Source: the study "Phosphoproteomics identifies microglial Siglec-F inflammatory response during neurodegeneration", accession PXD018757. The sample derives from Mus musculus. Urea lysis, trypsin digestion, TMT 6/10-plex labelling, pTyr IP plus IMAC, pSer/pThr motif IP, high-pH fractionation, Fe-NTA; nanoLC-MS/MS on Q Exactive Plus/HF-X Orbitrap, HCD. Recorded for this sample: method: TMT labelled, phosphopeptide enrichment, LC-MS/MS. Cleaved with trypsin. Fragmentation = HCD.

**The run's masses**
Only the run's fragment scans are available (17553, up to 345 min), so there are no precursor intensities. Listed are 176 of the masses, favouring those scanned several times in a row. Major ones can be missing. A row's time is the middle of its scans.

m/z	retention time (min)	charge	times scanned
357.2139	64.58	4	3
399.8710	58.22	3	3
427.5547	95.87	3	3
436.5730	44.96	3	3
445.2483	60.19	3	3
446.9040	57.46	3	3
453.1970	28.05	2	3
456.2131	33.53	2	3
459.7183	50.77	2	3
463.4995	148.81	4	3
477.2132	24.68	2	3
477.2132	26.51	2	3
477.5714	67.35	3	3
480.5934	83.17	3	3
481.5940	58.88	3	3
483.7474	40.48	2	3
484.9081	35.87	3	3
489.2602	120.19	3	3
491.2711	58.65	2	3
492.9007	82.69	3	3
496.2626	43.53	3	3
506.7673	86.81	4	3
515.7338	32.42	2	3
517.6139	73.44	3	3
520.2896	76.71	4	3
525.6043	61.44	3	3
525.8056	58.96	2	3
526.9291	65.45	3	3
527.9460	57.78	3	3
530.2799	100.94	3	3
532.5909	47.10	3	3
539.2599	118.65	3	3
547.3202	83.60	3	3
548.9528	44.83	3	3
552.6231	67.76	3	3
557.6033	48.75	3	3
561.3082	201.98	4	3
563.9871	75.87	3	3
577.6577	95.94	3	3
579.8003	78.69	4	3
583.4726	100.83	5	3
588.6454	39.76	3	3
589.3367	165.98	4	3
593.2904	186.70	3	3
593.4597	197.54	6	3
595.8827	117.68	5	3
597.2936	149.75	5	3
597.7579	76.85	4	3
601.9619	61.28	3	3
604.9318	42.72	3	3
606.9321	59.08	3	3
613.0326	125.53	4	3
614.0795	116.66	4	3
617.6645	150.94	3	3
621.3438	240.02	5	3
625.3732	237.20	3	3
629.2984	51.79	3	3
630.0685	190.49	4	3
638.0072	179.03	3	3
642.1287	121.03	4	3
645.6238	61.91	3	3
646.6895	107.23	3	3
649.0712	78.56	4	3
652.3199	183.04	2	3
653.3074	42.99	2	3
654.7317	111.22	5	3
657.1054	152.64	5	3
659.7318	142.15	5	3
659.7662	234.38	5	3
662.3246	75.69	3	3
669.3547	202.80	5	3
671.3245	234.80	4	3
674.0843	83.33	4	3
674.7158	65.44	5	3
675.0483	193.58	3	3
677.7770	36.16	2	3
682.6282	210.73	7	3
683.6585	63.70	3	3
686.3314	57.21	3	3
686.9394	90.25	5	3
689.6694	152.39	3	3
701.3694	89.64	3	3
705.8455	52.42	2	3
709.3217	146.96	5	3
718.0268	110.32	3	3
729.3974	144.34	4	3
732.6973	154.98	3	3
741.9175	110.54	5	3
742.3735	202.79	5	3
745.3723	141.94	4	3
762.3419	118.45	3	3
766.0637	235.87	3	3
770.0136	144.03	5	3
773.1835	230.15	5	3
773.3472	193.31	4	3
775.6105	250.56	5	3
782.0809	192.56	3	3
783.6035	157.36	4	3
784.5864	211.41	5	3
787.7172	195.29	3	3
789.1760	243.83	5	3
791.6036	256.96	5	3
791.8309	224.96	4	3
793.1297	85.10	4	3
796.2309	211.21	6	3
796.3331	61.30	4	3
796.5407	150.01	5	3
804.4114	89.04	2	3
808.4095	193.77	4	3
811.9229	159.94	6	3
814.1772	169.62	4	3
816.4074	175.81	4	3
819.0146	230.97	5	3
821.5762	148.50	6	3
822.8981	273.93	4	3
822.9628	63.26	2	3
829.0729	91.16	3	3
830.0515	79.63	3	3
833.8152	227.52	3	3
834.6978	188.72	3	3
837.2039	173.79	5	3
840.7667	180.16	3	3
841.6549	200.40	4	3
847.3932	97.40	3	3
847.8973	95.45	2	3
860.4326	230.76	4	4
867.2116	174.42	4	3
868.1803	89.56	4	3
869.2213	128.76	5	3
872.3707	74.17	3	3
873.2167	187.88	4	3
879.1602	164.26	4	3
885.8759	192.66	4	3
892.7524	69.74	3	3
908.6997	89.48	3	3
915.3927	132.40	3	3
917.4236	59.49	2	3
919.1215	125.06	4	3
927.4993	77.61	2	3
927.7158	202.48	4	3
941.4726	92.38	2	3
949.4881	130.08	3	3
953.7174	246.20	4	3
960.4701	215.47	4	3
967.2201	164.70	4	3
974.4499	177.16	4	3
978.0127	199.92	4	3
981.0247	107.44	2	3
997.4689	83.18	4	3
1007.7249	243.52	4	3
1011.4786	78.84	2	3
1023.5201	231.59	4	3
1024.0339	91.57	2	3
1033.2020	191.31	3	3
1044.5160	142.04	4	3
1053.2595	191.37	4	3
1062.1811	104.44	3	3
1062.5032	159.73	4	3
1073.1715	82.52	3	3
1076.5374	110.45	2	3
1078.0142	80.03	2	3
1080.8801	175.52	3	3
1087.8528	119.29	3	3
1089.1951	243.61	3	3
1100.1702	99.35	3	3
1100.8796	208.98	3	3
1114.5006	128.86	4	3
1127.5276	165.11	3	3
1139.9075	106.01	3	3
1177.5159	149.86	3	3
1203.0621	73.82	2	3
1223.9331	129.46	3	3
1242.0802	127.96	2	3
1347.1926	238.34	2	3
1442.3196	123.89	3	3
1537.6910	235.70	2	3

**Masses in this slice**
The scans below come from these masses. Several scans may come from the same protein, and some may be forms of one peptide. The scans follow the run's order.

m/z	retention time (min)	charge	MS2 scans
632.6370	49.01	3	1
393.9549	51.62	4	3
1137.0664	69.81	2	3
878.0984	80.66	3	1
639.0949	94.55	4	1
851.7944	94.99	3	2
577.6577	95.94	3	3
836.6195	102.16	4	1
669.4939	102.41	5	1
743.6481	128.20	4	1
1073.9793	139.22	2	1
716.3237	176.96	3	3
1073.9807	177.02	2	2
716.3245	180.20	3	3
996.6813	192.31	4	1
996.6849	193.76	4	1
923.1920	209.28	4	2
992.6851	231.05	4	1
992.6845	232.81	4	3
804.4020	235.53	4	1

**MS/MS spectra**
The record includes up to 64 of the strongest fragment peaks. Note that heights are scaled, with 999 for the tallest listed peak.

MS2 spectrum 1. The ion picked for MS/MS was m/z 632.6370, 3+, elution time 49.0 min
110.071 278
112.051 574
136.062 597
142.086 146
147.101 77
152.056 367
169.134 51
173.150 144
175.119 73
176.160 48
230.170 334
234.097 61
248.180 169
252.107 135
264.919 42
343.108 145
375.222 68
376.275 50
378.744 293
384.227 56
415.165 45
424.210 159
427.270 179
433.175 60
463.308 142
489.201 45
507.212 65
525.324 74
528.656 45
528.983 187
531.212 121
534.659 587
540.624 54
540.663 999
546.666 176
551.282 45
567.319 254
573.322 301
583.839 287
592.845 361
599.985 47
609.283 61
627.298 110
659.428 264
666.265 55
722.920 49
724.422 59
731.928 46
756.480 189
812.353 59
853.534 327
Peak assignments: y_1 +K[+229.1629] (376.275), y_2 +S (463.308), y_4 +PV (659.428), y_5 +P (756.480), y_5^2 (378.744), y_6 +P (853.534), y_6^2 (427.270), intact tag (230.170)
Potential peptides:
1) [+229.1629]-S[+79.9663]RS[+79.9663]RS[+79.9663]PPPVSK[+229.1629]	confident, 98%

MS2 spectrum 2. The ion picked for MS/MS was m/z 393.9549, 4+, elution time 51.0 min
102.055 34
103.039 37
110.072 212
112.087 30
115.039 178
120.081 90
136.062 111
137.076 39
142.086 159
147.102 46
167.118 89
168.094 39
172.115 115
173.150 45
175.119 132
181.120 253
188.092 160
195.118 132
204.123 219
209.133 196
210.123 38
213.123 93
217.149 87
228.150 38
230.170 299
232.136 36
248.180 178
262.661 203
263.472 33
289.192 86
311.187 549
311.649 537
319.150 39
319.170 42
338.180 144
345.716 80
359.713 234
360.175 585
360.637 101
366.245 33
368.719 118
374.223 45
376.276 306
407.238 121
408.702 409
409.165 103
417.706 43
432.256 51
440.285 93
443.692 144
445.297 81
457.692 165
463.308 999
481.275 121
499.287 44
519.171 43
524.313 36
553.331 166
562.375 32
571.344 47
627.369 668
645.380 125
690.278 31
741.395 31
Peak assignments: y_1 +K[+229.1629] (376.276), y_2 +S (463.308), y_3 +V (562.375), b_3^2 +[+229.1629]-S[+79.9663]RS[+79.9663] (360.637), b_4^2 +P (409.165), b_5^2 +P (457.692), y_2-18 (445.297), b_2-98^2 (228.150), b_3-98^2 (311.649), b_4-98^2 (360.175), b_5-98^2 (408.702), R-17 immonium (112.087), intact tag (230.170)
Potential peptides:
1) [+229.1629]-S[+79.9663]RS[+79.9663]PPPVSK[+229.1629]	confident, 99%

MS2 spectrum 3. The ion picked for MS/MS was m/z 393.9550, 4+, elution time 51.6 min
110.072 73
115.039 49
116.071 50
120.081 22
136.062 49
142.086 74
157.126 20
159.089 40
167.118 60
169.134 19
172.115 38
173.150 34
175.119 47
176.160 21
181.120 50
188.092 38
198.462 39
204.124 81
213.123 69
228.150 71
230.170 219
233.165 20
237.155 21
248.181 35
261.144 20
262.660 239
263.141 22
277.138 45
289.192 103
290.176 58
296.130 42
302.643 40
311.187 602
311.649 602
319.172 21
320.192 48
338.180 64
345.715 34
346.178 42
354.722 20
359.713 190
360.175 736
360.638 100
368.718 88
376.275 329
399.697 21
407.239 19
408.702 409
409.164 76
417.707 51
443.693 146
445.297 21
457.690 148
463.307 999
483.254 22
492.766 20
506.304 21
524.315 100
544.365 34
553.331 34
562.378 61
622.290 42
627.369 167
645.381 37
Same precursor as scan 2. The peaks in common include that scan's b_3^2, b_4^2, b_5^2, y_1, y_2 and y_3.
Peak assignments: y_1 +K[+229.1629] (376.275), y_2 +S (463.307), y_3 +V (562.378), b_2^2 +[+229.1629]-S[+79.9663]R (277.138), b_3^2 +S[+79.9663] (360.638), b_4^2 +P (409.164), b_5^2 +P (457.690), y_2-18 (445.297), y_3-18 (544.365), b_2-98^2 (228.150), b_3-98 (622.290), b_3-98^2 (311.649), b_4-98^2 (360.175), b_5-98^2 (408.702), intact tag (230.170)
Potential peptides:
1) [+229.1629]-S[+79.9663]RS[+79.9663]PPPVSK[+229.1629]	confident, 99%

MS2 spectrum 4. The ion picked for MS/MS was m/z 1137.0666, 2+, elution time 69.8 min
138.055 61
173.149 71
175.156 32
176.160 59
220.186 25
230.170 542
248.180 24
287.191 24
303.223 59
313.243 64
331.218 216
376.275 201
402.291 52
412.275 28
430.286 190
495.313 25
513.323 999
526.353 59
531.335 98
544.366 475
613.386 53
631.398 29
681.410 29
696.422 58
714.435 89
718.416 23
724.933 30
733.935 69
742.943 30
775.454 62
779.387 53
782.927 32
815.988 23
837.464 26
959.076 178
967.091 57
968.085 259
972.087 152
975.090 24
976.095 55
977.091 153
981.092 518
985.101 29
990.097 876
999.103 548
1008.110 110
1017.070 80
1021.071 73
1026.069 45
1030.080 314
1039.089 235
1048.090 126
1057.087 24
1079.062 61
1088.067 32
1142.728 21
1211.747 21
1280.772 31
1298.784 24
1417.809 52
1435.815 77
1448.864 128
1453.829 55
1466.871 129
Peak assignments: no ion series assigned
Potential peptides: no confident match

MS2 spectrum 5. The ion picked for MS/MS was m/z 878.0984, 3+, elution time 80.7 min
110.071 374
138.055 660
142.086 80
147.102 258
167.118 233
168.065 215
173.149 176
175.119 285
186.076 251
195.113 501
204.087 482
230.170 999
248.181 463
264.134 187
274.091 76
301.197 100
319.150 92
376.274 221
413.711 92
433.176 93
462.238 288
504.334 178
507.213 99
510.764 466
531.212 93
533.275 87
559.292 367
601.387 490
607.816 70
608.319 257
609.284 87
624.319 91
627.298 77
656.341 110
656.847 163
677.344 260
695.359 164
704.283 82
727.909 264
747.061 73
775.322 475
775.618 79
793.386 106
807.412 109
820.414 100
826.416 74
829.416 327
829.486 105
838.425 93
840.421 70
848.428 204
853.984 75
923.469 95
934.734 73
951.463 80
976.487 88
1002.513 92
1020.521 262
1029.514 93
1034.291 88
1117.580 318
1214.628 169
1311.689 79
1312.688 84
Peak assignments: y_1 +R (175.119), y_8 (826.416), y_8^2 (413.711), y_9 +P (923.469), y_9^2 (462.238), y_10 +P (1020.521), y_10^2 (510.764), y_11 +P (1117.580), y_11^2 (559.292), y_12 +P (1214.628), y_12^2 (607.816), y_13 +P (1311.689), y_13^2 (656.341), b_4 (704.283), b_5 +A (775.322), y_10-18 (1002.513), b_5-98 (677.344), b_9-98 (1029.514), intact tag (230.170), y_13^2 13C (656.847), y_13 13C (1312.688)
Potential peptides:
1) [+229.1629]-SS[+79.9663]YGAPPSAPPPPPPPPPQGGSQR	tentative, 45%
2) [+229.1629]-S[+79.9663]SYGAPPSAPPPPPPPPPQGGSQR	doubtful, 35%
3) [+229.1629]-SSYGAPPS[+79.9663]APPPPPPPPPQGGSQR	doubtful, 5%
The fragments leave the site open.

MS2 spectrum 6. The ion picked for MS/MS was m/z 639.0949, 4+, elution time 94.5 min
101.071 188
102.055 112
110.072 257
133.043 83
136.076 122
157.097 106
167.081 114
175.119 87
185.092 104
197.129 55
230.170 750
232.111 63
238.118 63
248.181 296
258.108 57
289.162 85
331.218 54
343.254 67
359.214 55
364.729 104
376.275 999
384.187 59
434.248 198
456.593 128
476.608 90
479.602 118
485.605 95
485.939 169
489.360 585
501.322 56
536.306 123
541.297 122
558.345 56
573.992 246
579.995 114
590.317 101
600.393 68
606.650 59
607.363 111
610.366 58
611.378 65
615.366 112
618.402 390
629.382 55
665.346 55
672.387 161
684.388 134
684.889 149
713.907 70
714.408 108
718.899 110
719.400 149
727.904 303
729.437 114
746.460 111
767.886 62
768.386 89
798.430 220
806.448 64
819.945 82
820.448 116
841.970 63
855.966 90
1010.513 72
Peak assignments: y_1 +K[+229.1629] (376.275), y_2 +L (489.360), y_3 +E (618.402), y_4 +Q (746.460), b_1 +[+229.1629]-L (343.254), b_3 +GT (501.322), b_4 +G (558.345), b_5 +G (615.366), b_6 +G (672.387), y_3-18 (600.393), y_4-17 (729.437), y_4-18^2 (364.729), b_8-98 (798.430), b_10-98 (1010.513), b_11-98^2 (684.388), b_12-98^2 (727.904), b_12-18^2 (767.886), b_12-17^2 (768.386), b_14-98^2 (819.945), int SP-28 (157.097), int SP-18 (167.081), int SP (185.092), int QE (258.108), int PSAQ (384.187), int K[+229.1629]SPS (629.382), Q immonium (101.071), E immonium (102.055), intact tag (230.170), b_11-98^2 13C (684.889), b_14-98^2 13C (820.448)
Potential peptides:
1) [+229.1629]-LGTGGGGS[+79.9663]PDK[+229.1629]SPSAQELK[+229.1629]	confident, 98%

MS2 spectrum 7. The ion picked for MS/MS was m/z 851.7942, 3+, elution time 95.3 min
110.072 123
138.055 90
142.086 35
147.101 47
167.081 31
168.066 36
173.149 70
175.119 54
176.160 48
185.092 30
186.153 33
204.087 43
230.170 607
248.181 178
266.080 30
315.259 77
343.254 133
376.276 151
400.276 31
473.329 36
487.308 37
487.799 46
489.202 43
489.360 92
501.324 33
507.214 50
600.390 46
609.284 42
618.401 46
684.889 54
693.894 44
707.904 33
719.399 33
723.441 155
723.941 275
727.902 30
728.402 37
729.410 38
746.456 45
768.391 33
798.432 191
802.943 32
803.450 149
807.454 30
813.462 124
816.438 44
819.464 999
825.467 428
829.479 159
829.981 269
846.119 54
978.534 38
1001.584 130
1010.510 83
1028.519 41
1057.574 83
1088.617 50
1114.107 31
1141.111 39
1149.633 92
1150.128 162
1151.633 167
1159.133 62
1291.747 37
The same neutral mass as scan 6, at another charge. Shared peaks include that scan's b_1, b_3, y_1, y_2, y_3 and y_4.
Peak assignments: y_1 +K[+229.1629] (376.276), y_2 +L (489.360), y_3 +E (618.401), y_4 +Q (746.456), y_7 +PSA (1001.584), y_8 +S (1088.617), y_9^2 +K[+229.1629] (723.441), y_11^2 +PD (829.479), b_1 +[+229.1629]-L (343.254), b_2 +G (400.276), b_3 +T (501.324), b_7 (729.410), y_3-18 (600.390), b_8-98 (798.432), b_10-98 (1010.510), b_12-98^2 (727.902), a_1 (315.259), a_3 (473.329), precursor-17^3 (846.119), intact tag (230.170), b_12-98^2 13C (728.402), y_11^2 13C (829.981)
Potential peptides:
1) [+229.1629]-LGTGGGGS[+79.9663]PDK[+229.1629]SPSAQELK[+229.1629]	confident, 99%

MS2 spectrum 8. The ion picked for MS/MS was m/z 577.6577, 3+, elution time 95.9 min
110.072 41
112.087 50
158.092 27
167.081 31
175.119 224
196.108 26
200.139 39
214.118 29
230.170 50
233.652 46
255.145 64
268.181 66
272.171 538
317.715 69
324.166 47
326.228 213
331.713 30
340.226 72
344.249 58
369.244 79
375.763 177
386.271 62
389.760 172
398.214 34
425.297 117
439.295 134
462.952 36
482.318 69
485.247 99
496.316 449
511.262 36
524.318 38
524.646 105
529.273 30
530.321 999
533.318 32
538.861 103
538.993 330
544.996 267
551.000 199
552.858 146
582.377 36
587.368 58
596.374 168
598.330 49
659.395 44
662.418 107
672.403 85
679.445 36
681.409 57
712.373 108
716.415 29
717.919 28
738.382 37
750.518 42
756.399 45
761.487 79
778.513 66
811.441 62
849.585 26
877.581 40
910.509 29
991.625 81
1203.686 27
Peak assignments: y_1 +R (175.119), y_2 +P (272.171), b_1 +[+229.1629]-R (386.271), b_4 +PPV (679.445), b_4^2 (340.226), b_5 +V (778.513), b_5^2 (389.760), b_6 +V (877.581), b_6^2 (439.295), b_7 +N (991.625), b_7^2 (496.316), b_8^2 +L (552.858), b_9^2 +S (596.374), y_1-17 (158.092), y_2-17 (255.145), y_5-98 (529.273), y_7-98 (756.399), b_2-17^2 (233.652), b_4-17 (662.418), b_4-17^2 (331.713), b_5-17 (761.487), b_9-18^2 (587.368), b_11-98^2 (681.409), a_5 (750.518), a_6 (849.585), precursor-98^3 (544.996), int VN (214.118), R-17 immonium (112.087), intact tag (230.170)
Potential peptides:
1) [+229.1629]-RPPVVVNLSTS[+79.9663]PR	fairly confident, 85%
2) [+229.1629]-RPPVVVNLS[+79.9663]TSPR	doubtful, 10%
The fragments leave the site open.

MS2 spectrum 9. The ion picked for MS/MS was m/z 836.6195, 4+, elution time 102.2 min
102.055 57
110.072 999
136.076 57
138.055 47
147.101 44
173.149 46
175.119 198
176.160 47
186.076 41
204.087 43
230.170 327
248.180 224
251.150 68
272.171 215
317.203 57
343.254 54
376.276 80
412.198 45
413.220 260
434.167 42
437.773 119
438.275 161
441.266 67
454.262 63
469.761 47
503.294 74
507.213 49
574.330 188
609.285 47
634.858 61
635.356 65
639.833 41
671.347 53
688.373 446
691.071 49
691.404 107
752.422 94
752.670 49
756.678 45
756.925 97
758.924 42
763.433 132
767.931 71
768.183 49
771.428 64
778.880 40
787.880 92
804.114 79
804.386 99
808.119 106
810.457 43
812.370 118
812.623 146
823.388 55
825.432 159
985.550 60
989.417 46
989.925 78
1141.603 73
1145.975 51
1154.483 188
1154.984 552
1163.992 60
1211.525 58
Peak assignments: y_1 +R (175.119), y_4 +TNL (503.294), y_5 +A (574.330), y_6 +N (688.373), y_7 +H (825.432), y_7^2 (413.220), y_8^2 +L (469.761), b_1 +[+229.1629]-S (317.203), b_2 +H (454.262), y_6-17 (671.347), b_6-98 (823.388), b_6-98^2 (412.198), b_15-98^2 (989.417), b_19-98^2 (1154.483), E immonium (102.055), H immonium (110.072), intact tag (230.170), b_15-98^2 13C (989.925)
Potential peptides:
1) [+229.1629]-SHS[+79.9663]ANDSEEFFREDDSGADLHNATNLR	fairly confident, 90%

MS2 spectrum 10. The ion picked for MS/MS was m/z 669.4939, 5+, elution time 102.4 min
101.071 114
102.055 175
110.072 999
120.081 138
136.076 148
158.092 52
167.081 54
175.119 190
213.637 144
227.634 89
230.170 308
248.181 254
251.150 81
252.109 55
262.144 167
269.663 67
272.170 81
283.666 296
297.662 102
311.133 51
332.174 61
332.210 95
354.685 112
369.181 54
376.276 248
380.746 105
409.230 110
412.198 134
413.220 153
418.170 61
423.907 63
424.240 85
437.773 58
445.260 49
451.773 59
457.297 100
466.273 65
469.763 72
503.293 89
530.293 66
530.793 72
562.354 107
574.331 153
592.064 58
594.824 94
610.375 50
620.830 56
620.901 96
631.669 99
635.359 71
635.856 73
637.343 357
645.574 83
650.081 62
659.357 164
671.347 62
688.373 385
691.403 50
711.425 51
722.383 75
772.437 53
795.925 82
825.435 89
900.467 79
The same neutral mass as scan 9, in a different charge state and at about the same time. A modification may sit on another residue here, which would move the fragments between the two sites. The peaks in common include scan 9's y_1, y_4, y_5, y_6, y_7, y_7^2 and y_8^2.
Peak assignments: y_1 +R (175.119), y_4 +TNL (503.293), y_5 +A (574.331), y_6 +N (688.373), y_7 +H (825.435), y_7^2 (413.220), y_8^2 +L (469.763), b_3^2 +[+229.1629]-S[+79.9663]HS (311.133), y_1-17 (158.092), y_6-17 (671.347), b_3-98^2 (262.144), b_4-98^2 (297.662), b_5-98^2 (354.685), b_6-98^2 (412.198), E immonium (102.055), H immonium (110.072), F immonium (120.081), intact tag (230.170)
Potential peptides:
1) [+229.1629]-S[+79.9663]HSANDSEEFFREDDSGADLHNATNLR	leaning, 65%
2) [+229.1629]-SHS[+79.9663]ANDSEEFFREDDSGADLHNATNLR	doubtful, 25%
The fragments leave the site open.

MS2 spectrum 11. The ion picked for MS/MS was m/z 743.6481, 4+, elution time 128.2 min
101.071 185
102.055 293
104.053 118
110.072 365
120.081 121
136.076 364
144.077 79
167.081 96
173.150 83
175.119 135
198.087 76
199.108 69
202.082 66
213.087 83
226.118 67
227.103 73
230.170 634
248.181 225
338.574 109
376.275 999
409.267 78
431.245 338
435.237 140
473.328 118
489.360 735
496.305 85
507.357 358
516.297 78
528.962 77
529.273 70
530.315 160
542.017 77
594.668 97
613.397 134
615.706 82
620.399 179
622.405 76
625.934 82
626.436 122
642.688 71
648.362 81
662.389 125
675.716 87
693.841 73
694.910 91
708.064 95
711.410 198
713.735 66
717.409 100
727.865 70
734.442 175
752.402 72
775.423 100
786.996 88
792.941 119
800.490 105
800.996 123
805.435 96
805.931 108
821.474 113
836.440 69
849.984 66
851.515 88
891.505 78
Peak assignments: y_1 +K[+229.1629] (376.275), y_2 +L (489.360), y_3 +M (620.399), y_4 +N (734.442), y_5 +S (821.474), b_5^2 (662.389), b_7^2 +FN (792.941), b_7^3 (528.962), b_3-98^2 (507.357), b_5-98^2 (613.397), b_8-98^2 (800.490), Q immonium (101.071), M immonium (104.053), F immonium (120.081), intact tag (230.170), b_8-98^2 13C (800.996)
Potential peptides:
1) [+229.1629]-K[+229.1629]K[+229.1629]S[+79.9663]PDFNLT[+79.9663]GSQSNMLK[+229.1629]	tentative, 55%
2) [+229.1629]-K[+229.1629]K[+229.1629]S[+79.9663]PDFNLTGS[+79.9663]QSNMLK[+229.1629]	tentative, 40%
The fragments leave the site open.

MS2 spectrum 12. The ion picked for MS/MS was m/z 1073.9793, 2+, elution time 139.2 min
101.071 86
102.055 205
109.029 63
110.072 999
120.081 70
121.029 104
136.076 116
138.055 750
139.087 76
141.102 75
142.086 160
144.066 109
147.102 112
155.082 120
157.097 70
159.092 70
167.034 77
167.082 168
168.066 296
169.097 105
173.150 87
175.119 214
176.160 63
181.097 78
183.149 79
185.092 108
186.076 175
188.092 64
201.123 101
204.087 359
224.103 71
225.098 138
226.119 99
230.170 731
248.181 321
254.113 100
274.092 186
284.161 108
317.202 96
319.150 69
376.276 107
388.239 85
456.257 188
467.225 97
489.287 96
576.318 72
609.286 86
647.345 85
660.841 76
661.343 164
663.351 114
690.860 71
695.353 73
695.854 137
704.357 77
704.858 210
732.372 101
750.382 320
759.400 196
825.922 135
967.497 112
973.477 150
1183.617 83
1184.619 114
Peak assignments: b_1 +[+229.1629]-S (317.202), b_2 +A (388.239), b_3 +T (489.287), b_4 +S (576.318), b_5 +S (663.351), b_6 +S (750.382), y_2-98 (201.123), b_6-18 (732.372), b_9-98 (973.477), b_11-98 (1183.617), b_12-98^2 (660.841), b_13-98^2 (704.357), int HSLE (467.225), E immonium (102.055), H immonium (110.072), intact tag (230.170), b_11-98 13C (1184.619)
Potential peptides:
1) [+229.1629]-SATSSSPGS[+79.9663]PIHSLETS[+79.9663]L	tentative, 60%
2) [+229.1629]-SATSSSPGS[+79.9663]PIHSLET[+79.9663]SL	doubtful, 30%
The fragments leave the site open.

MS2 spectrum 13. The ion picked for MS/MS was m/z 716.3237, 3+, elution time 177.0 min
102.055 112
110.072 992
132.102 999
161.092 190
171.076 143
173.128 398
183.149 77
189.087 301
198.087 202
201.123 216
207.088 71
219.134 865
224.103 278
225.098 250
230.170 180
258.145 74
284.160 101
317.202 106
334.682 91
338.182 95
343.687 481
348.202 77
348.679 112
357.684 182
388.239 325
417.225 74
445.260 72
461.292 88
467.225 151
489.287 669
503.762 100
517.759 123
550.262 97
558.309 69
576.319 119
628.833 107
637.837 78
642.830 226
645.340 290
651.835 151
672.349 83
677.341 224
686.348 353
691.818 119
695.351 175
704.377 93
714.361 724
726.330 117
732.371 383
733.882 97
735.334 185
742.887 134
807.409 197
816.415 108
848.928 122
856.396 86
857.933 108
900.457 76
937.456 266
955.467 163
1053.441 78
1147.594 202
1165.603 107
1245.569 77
Peak assignments: y_1 +L (132.102), y_2 +S (219.134), b_1 +[+229.1629]-S (317.202), b_2 +A (388.239), b_3 +T (489.287), b_4 +S (576.319), y_2-18 (201.123), b_4-18 (558.309), b_5-18 (645.340), b_6-98 (732.371), b_9-98 (1053.441), a_3 (461.292), int IHS (338.182), int PIH (348.202), int HSLE (467.225), E immonium (102.055), H immonium (110.072), intact tag (230.170)
Potential peptides:
1) [+229.1629]-SATSSS[+79.9663]PGS[+79.9663]PIHSLETSL	tentative, 50%
2) [+229.1629]-SATSS[+79.9663]SPGS[+79.9663]PIHSLETSL	doubtful, 25%
3) [+229.1629]-SATSSS[+79.9663]PGSPIHS[+79.9663]LETSL	doubtful, 5%
The fragments leave the site open.

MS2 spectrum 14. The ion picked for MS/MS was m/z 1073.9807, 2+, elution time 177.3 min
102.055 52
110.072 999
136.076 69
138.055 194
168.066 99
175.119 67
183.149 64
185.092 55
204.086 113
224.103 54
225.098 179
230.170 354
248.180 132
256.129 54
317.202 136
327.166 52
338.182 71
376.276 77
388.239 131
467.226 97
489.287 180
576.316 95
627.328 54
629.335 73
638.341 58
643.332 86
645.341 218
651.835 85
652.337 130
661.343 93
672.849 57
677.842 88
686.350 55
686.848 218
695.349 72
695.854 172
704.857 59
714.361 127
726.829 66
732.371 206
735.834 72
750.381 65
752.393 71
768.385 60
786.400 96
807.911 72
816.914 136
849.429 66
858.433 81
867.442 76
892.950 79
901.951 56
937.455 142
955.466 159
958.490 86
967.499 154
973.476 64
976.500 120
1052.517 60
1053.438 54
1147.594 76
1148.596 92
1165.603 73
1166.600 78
Peak assignments: b_1 +[+229.1629]-S (317.202), b_2 +A (388.239), b_3 +T (489.287), b_4 +S (576.316), b_6 +SS (750.381), y_7-98 (768.385), b_5-18 (645.341), b_6-18 (732.371), b_9-98 (973.476), b_9-18 (1053.438), int IHS (338.182), int HSLE (467.226), E immonium (102.055), H immonium (110.072), intact tag (230.170)
Potential peptides:
1) [+229.1629]-SATSSSPGS[+79.9663]PIHSLETS[+79.9663]L	doubtful, 30%
2) [+229.1629]-SATSSSPGS[+79.9663]PIHS[+79.9663]LETSL	doubtful, 20%
3) [+229.1629]-SATSSSPGS[+79.9663]PIHSLET[+79.9663]SL	doubtful, 15%
The fragments leave the site open.

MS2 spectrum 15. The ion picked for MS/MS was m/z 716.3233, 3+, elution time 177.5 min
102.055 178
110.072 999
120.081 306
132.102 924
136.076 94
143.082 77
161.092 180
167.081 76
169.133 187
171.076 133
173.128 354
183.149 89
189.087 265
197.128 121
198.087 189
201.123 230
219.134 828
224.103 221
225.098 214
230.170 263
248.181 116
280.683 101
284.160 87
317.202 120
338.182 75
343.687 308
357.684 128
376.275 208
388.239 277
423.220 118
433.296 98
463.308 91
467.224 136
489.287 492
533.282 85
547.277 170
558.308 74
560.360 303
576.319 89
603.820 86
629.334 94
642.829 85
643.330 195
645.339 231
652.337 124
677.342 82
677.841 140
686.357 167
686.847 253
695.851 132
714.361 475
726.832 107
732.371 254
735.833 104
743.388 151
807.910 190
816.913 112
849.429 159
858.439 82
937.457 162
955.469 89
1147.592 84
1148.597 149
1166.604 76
Peak assignments: y_1 +L (132.102), y_2 +S (219.134), b_1 +[+229.1629]-S (317.202), b_2 +A (388.239), b_3 +T (489.287), b_4 +S (576.319), y_2-18 (201.123), y_10-98^2 (533.282), b_4-18 (558.308), b_5-18 (645.339), b_6-98 (732.371), int IHS (338.182), int HSLE (467.224), E immonium (102.055), H immonium (110.072), intact tag (230.170)
Potential peptides:
1) [+229.1629]-SATSSS[+79.9663]PGS[+79.9663]PIHSLETSL	doubtful, 35%
2) [+229.1629]-SATSSS[+79.9663]PGS[+79.9663]PLHSLETSL	doubtful, 35%
3) [+229.1629]-SATSS[+79.9663]SPGS[+79.9663]PIHSLETSL	doubtful, 10%
4) [+229.1629]-SATSSS[+79.9663]PGSPIHS[+79.9663]LETSL	doubtful, 5%

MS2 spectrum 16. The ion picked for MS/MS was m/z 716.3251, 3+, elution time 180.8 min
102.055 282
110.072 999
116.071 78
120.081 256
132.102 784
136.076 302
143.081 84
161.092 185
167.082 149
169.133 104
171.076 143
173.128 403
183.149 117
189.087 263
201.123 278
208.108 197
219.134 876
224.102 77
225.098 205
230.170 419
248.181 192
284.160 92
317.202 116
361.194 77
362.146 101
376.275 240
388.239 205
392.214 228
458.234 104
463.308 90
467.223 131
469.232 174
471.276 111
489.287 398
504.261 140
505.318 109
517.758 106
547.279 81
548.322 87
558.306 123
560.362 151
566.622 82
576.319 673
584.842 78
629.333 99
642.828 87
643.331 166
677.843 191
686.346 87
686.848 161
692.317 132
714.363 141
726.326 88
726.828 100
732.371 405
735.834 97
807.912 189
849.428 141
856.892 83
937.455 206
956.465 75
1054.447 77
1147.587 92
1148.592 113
Peak assignments: y_1 +L (132.102), y_2 +S (219.134), b_1 +[+229.1629]-S (317.202), b_2 +A (388.239), b_3 +T (489.287), b_4 +S (576.319), y_2-18 (201.123), b_3-18 (471.276), b_4-18 (558.306), b_6-98 (732.371), a_4 (548.322), int HSLE (467.223), E immonium (102.055), H immonium (110.072), intact tag (230.170)
Potential peptides:
1) [+229.1629]-SATSSS[+79.9663]PGS[+79.9663]PIHSLETSL	doubtful, 35%
2) [+229.1629]-SATSSS[+79.9663]PGS[+79.9663]PLHSLETSL	doubtful, 35%
3) [+229.1629]-SATSS[+79.9663]SPGS[+79.9663]PIHSLETSL	doubtful, 10%
4) [+229.1629]-SATSSS[+79.9663]PGSPIHS[+79.9663]LETSL	doubtful, 5%

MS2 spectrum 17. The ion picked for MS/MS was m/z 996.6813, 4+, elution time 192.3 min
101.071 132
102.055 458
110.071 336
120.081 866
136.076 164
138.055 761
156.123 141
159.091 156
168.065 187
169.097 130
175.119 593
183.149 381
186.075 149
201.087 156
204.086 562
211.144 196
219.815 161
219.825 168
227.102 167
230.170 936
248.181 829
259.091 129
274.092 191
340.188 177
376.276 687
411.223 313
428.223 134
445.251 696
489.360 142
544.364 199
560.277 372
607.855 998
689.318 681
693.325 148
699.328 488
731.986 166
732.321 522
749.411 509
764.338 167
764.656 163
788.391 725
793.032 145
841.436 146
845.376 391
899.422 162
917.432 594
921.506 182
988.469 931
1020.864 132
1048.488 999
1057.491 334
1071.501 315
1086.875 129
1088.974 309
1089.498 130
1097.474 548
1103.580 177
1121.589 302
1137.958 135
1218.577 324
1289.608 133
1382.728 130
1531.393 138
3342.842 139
Peak assignments: y_1 +R (175.119), y_4 +QAA (445.251), y_5 +D (560.277), y_6 +E (689.318), y_7 +V (788.391), y_8 +E (917.432), y_9 +A (988.469), b_6^2 (607.855), b_9^2 +PAD (749.411), b_15^3 (764.656), y_4-17 (428.223), y_8-18 (899.422), y_10-64 (1071.501), y_11-64 (1218.577), y_12-64 (1289.608), b_11-98^2 (841.436), b_15-98^2 (1097.474), b_15-17^2 (1137.958), int PA (169.097), int PL-28 (183.149), int EA (201.087), int PL (211.144), int PLE (340.188), int PLEA (411.223), Q immonium (101.071), E immonium (102.055), H immonium (110.071), F immonium (120.081), intact tag (230.170)
Potential peptides:
1) [+229.1629]-QQFHSK[+229.1629]PADS[+79.9663]DS[+79.9663]DDDPLEAFM[+15.9949]AEVEDQAAR	fairly confident, 90%

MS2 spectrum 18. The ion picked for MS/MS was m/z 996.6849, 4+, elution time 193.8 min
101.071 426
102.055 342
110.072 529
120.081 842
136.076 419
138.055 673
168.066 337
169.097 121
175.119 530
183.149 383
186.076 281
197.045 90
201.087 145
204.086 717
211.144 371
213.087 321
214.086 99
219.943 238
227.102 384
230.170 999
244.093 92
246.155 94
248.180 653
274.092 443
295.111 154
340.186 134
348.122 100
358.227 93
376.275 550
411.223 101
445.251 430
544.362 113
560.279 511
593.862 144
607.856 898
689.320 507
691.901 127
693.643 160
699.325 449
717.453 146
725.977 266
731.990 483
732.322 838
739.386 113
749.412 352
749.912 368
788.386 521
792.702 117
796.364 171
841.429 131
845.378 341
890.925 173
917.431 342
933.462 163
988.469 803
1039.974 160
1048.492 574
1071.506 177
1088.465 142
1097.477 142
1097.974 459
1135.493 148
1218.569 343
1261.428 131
Same precursor as scan 17. Shared peaks include that scan's b_9^2, y_1, y_4, y_5, y_6, y_7, y_8 and y_9.
Peak assignments: y_1 +R (175.119), y_2 +A (246.155), y_4 +QA (445.251), y_5 +D (560.279), y_6 +E (689.320), y_7 +V (788.386), y_8 +E (917.431), y_9 +A (988.469), y_10 +M[+15.9949] (1135.493), b_1 +[+229.1629]-Q (358.227), b_6^2 (607.856), b_8^2 +PA (691.901), b_9^2 +D (749.412), y_10-64 (1071.506), y_11-64 (1218.569), b_11-98^2 (841.429), b_14-98^2 (1039.974), b_15-98^2 (1097.477), int PLE (340.186), int M[+15.9949]AE (348.122), int PLEA (411.223), Q immonium (101.071), E immonium (102.055), H immonium (110.072), F immonium (120.081), intact tag (230.170), b_9^2 13C (749.912)
Potential peptides:
1) [+229.1629]-QQFHSK[+229.1629]PADS[+79.9663]DS[+79.9663]DDDPLEAFM[+15.9949]AEVEDQAAR	confident, 98%

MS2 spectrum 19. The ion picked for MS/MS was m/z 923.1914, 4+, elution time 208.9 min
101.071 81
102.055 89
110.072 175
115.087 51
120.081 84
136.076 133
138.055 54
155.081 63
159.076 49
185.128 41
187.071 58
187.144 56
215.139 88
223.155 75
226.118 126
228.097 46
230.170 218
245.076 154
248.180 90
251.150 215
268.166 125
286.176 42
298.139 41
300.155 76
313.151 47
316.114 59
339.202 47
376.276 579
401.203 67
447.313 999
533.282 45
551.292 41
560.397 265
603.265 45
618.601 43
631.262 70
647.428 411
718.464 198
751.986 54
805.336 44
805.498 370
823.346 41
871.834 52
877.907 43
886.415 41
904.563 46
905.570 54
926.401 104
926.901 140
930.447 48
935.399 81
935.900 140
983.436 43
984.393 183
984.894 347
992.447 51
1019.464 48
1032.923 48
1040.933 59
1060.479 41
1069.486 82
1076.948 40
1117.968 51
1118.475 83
Peak assignments: no ion series assigned
Potential peptides: none found

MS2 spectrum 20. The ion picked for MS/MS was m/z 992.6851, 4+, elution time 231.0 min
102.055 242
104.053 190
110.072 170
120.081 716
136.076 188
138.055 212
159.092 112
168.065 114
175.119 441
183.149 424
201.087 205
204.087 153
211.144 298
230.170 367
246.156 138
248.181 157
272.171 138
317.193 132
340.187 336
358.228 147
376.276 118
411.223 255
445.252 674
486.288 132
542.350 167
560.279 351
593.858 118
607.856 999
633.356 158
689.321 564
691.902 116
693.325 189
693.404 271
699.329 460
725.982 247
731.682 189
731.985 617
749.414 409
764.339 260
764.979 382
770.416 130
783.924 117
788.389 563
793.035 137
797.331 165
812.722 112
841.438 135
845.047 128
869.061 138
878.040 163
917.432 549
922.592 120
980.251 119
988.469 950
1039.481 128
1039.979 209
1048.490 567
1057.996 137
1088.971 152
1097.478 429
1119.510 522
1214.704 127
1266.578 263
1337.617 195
Against scan 17, this peptide measures about 15.98 Da lighter. Recurring here: scan 17's b_9^2, y_1, y_4, y_5, y_6, y_7, y_8 and y_9.
Peak assignments: y_1 +R (175.119), y_2 +A (246.156), y_3 +A (317.193), y_4 +Q (445.252), y_5 +D (560.279), y_6 +E (689.321), y_7 +V (788.389), y_8 +E (917.432), y_9 +A (988.469), y_10 +M (1119.510), y_11 +F (1266.578), y_12 +A (1337.617), b_1 +[+229.1629]-Q (358.228), b_2 +Q (486.288), b_3 +F (633.356), b_4 +H (770.416), b_6 +SK[+229.1629] (1214.704), b_6^2 (607.856), b_8^2 +PA (691.902), b_9^2 +D (749.414), b_10-98^2 (783.924), b_11-98^2 (841.438), b_15-98^2 (1097.478), int PL-28 (183.149), int EA (201.087), int PL (211.144), int PLE (340.187), int PLEA (411.223), int SK[+229.1629]P (542.350), E immonium (102.055), M immonium (104.053), H immonium (110.072), F immonium (120.081), intact tag (230.170)
Potential peptides:
1) [+229.1629]-QQFHSK[+229.1629]PADS[+79.9663]DS[+79.9663]DDDPLEAFMAEVEDQAAR	confident, 99%

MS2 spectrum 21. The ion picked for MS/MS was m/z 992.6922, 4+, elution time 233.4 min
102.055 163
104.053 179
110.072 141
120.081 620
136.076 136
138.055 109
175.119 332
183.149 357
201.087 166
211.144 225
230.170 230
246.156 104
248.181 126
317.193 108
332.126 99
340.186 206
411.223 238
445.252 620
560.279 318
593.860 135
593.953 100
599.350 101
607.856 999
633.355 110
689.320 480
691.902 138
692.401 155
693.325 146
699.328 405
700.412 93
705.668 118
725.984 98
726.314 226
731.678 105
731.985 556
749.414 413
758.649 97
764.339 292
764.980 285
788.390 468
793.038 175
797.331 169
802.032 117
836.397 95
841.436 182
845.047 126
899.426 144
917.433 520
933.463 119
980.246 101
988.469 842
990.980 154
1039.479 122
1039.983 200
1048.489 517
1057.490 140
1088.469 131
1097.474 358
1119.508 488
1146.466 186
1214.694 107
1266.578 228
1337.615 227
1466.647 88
Same precursor as scan 20, but 2 min later. The peaks in common include that scan's y_5, y_6, y_7, y_8, y_9, y_10, y_11 and y_12.
Peak assignments: y_1 +R (175.119), y_2 +A (246.156), y_3 +A (317.193), y_4 +Q (445.252), y_5 +D (560.279), y_6 +E (689.320), y_7 +V (788.390), y_8 +E (917.433), y_9 +A (988.469), y_10 +M (1119.508), y_11 +F (1266.578), y_12 +A (1337.615), y_13 +E (1466.647), b_3 +[+229.1629]-QQF (633.355), b_6 +HSK[+229.1629] (1214.694), b_6^2 (607.856), b_8^2 +PA (691.902), b_9^2 +D (749.414), b_11^3 +S[+79.9663]D (593.953), b_15^2 (1146.466), y_8-18 (899.426), b_11-98^2 (841.436), b_15-98^2 (1097.474), int PL-28 (183.149), int EA (201.087), int PL (211.144), int MAE (332.126), int PLE (340.186), int PLEA (411.223), E immonium (102.055), M immonium (104.053), H immonium (110.072), F immonium (120.081), intact tag (230.170), b_8^2 13C (692.401)
Potential peptides:
1) [+229.1629]-QQFHSK[+229.1629]PADS[+79.9663]DS[+79.9663]DDDPLEAFMAEVEDQAAR	confident, 99%

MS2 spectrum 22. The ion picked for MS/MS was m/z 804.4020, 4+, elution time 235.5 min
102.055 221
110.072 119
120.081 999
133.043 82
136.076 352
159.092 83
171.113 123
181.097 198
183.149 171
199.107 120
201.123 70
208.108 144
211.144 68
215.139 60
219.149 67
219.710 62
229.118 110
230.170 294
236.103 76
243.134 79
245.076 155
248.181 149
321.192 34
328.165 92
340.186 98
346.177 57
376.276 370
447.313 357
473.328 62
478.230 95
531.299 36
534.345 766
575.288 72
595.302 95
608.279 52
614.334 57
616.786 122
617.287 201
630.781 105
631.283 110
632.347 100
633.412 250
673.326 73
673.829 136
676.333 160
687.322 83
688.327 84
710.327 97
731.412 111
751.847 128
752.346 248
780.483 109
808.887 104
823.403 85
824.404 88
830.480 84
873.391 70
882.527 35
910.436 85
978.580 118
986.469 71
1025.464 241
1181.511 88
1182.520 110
Peak assignments: no ion series assigned
Potential peptides: unknown

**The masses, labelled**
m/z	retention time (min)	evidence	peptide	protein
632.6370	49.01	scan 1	[+229.1629]-S[+79.9663]RS[+79.9663]RS[+79.9663]PPPVSK[+229.1629]	Srsf2
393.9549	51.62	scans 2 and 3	[+229.1629]-S[+79.9663]RS[+79.9663]PPPVSK[+229.1629]	Srsf2
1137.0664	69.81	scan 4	unassigned	-
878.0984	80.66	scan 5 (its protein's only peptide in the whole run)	[+229.1629]-SS[+79.9663]YGAPPSAPPPPPPPPPQGGSQR (site uncertain)	Tmem121b (rests on one peptide)
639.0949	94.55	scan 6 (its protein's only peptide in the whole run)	[+229.1629]-LGTGGGGS[+79.9663]PDK[+229.1629]SPSAQELK[+229.1629]	Stub1 (rests on one peptide)
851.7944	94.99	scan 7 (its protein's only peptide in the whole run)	[+229.1629]-LGTGGGGS[+79.9663]PDK[+229.1629]SPSAQELK[+229.1629]	Stub1 (rests on one peptide)
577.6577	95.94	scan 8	[+229.1629]-RPPVVVNLSTS[+79.9663]PR (site uncertain)	Ajm1
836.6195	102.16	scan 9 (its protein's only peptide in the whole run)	[+229.1629]-SHS[+79.9663]ANDSEEFFREDDSGADLHNATNLR	Uncharacterized protein KIAA0930 homolog (Q3UE31) (rests on one peptide)
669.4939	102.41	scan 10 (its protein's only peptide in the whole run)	[+229.1629]-S[+79.9663]HSANDSEEFFREDDSGADLHNATNLR (site uncertain)	Uncharacterized protein KIAA0930 homolog (Q3UE31) (rests on one peptide)
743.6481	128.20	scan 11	[+229.1629]-K[+229.1629]K[+229.1629]S[+79.9663]PDFNLT[+79.9663]GSQSNMLK[+229.1629] (site uncertain)	Grin2a
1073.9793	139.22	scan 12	[+229.1629]-SATSSSPGS[+79.9663]PIHSLETS[+79.9663]L (site uncertain)	Atp2b1 (or a close relative)
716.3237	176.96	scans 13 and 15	[+229.1629]-SATSSS[+79.9663]PGS[+79.9663]PIHSLETSL (only a guess)	Atp2b1 (or a close relative), if the peptide is right
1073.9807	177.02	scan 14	[+229.1629]-SATSSSPGS[+79.9663]PIHSLETS[+79.9663]L (only a guess)	Atp2b1 (or a close relative), if the peptide is right
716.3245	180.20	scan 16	[+229.1629]-SATSSS[+79.9663]PGS[+79.9663]PIHSLETSL (site uncertain)	Atp2b1 (or a close relative)
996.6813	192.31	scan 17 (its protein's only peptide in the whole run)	[+229.1629]-QQFHSK[+229.1629]PADS[+79.9663]DS[+79.9663]DDDPLEAFM[+15.9949]AEVEDQAAR	Ddx42 (rests on one peptide)
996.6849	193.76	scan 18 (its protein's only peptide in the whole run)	[+229.1629]-QQFHSK[+229.1629]PADS[+79.9663]DS[+79.9663]DDDPLEAFM[+15.9949]AEVEDQAAR	Ddx42 (rests on one peptide)
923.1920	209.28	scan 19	unassigned	-
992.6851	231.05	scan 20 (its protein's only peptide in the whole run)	[+229.1629]-QQFHSK[+229.1629]PADS[+79.9663]DS[+79.9663]DDDPLEAFMAEVEDQAAR	Ddx42 (rests on one peptide)
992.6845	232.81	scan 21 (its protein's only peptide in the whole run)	[+229.1629]-QQFHSK[+229.1629]PADS[+79.9663]DS[+79.9663]DDDPLEAFMAEVEDQAAR	Ddx42 (rests on one peptide)
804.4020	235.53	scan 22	unassigned	-

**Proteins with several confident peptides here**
- Scans 1, 2 and 3: 2 peptides of Serine/arginine-rich splicing factor 2 (Srsf2, Q62093). These scans cover residues 187-197 of its 221 residues.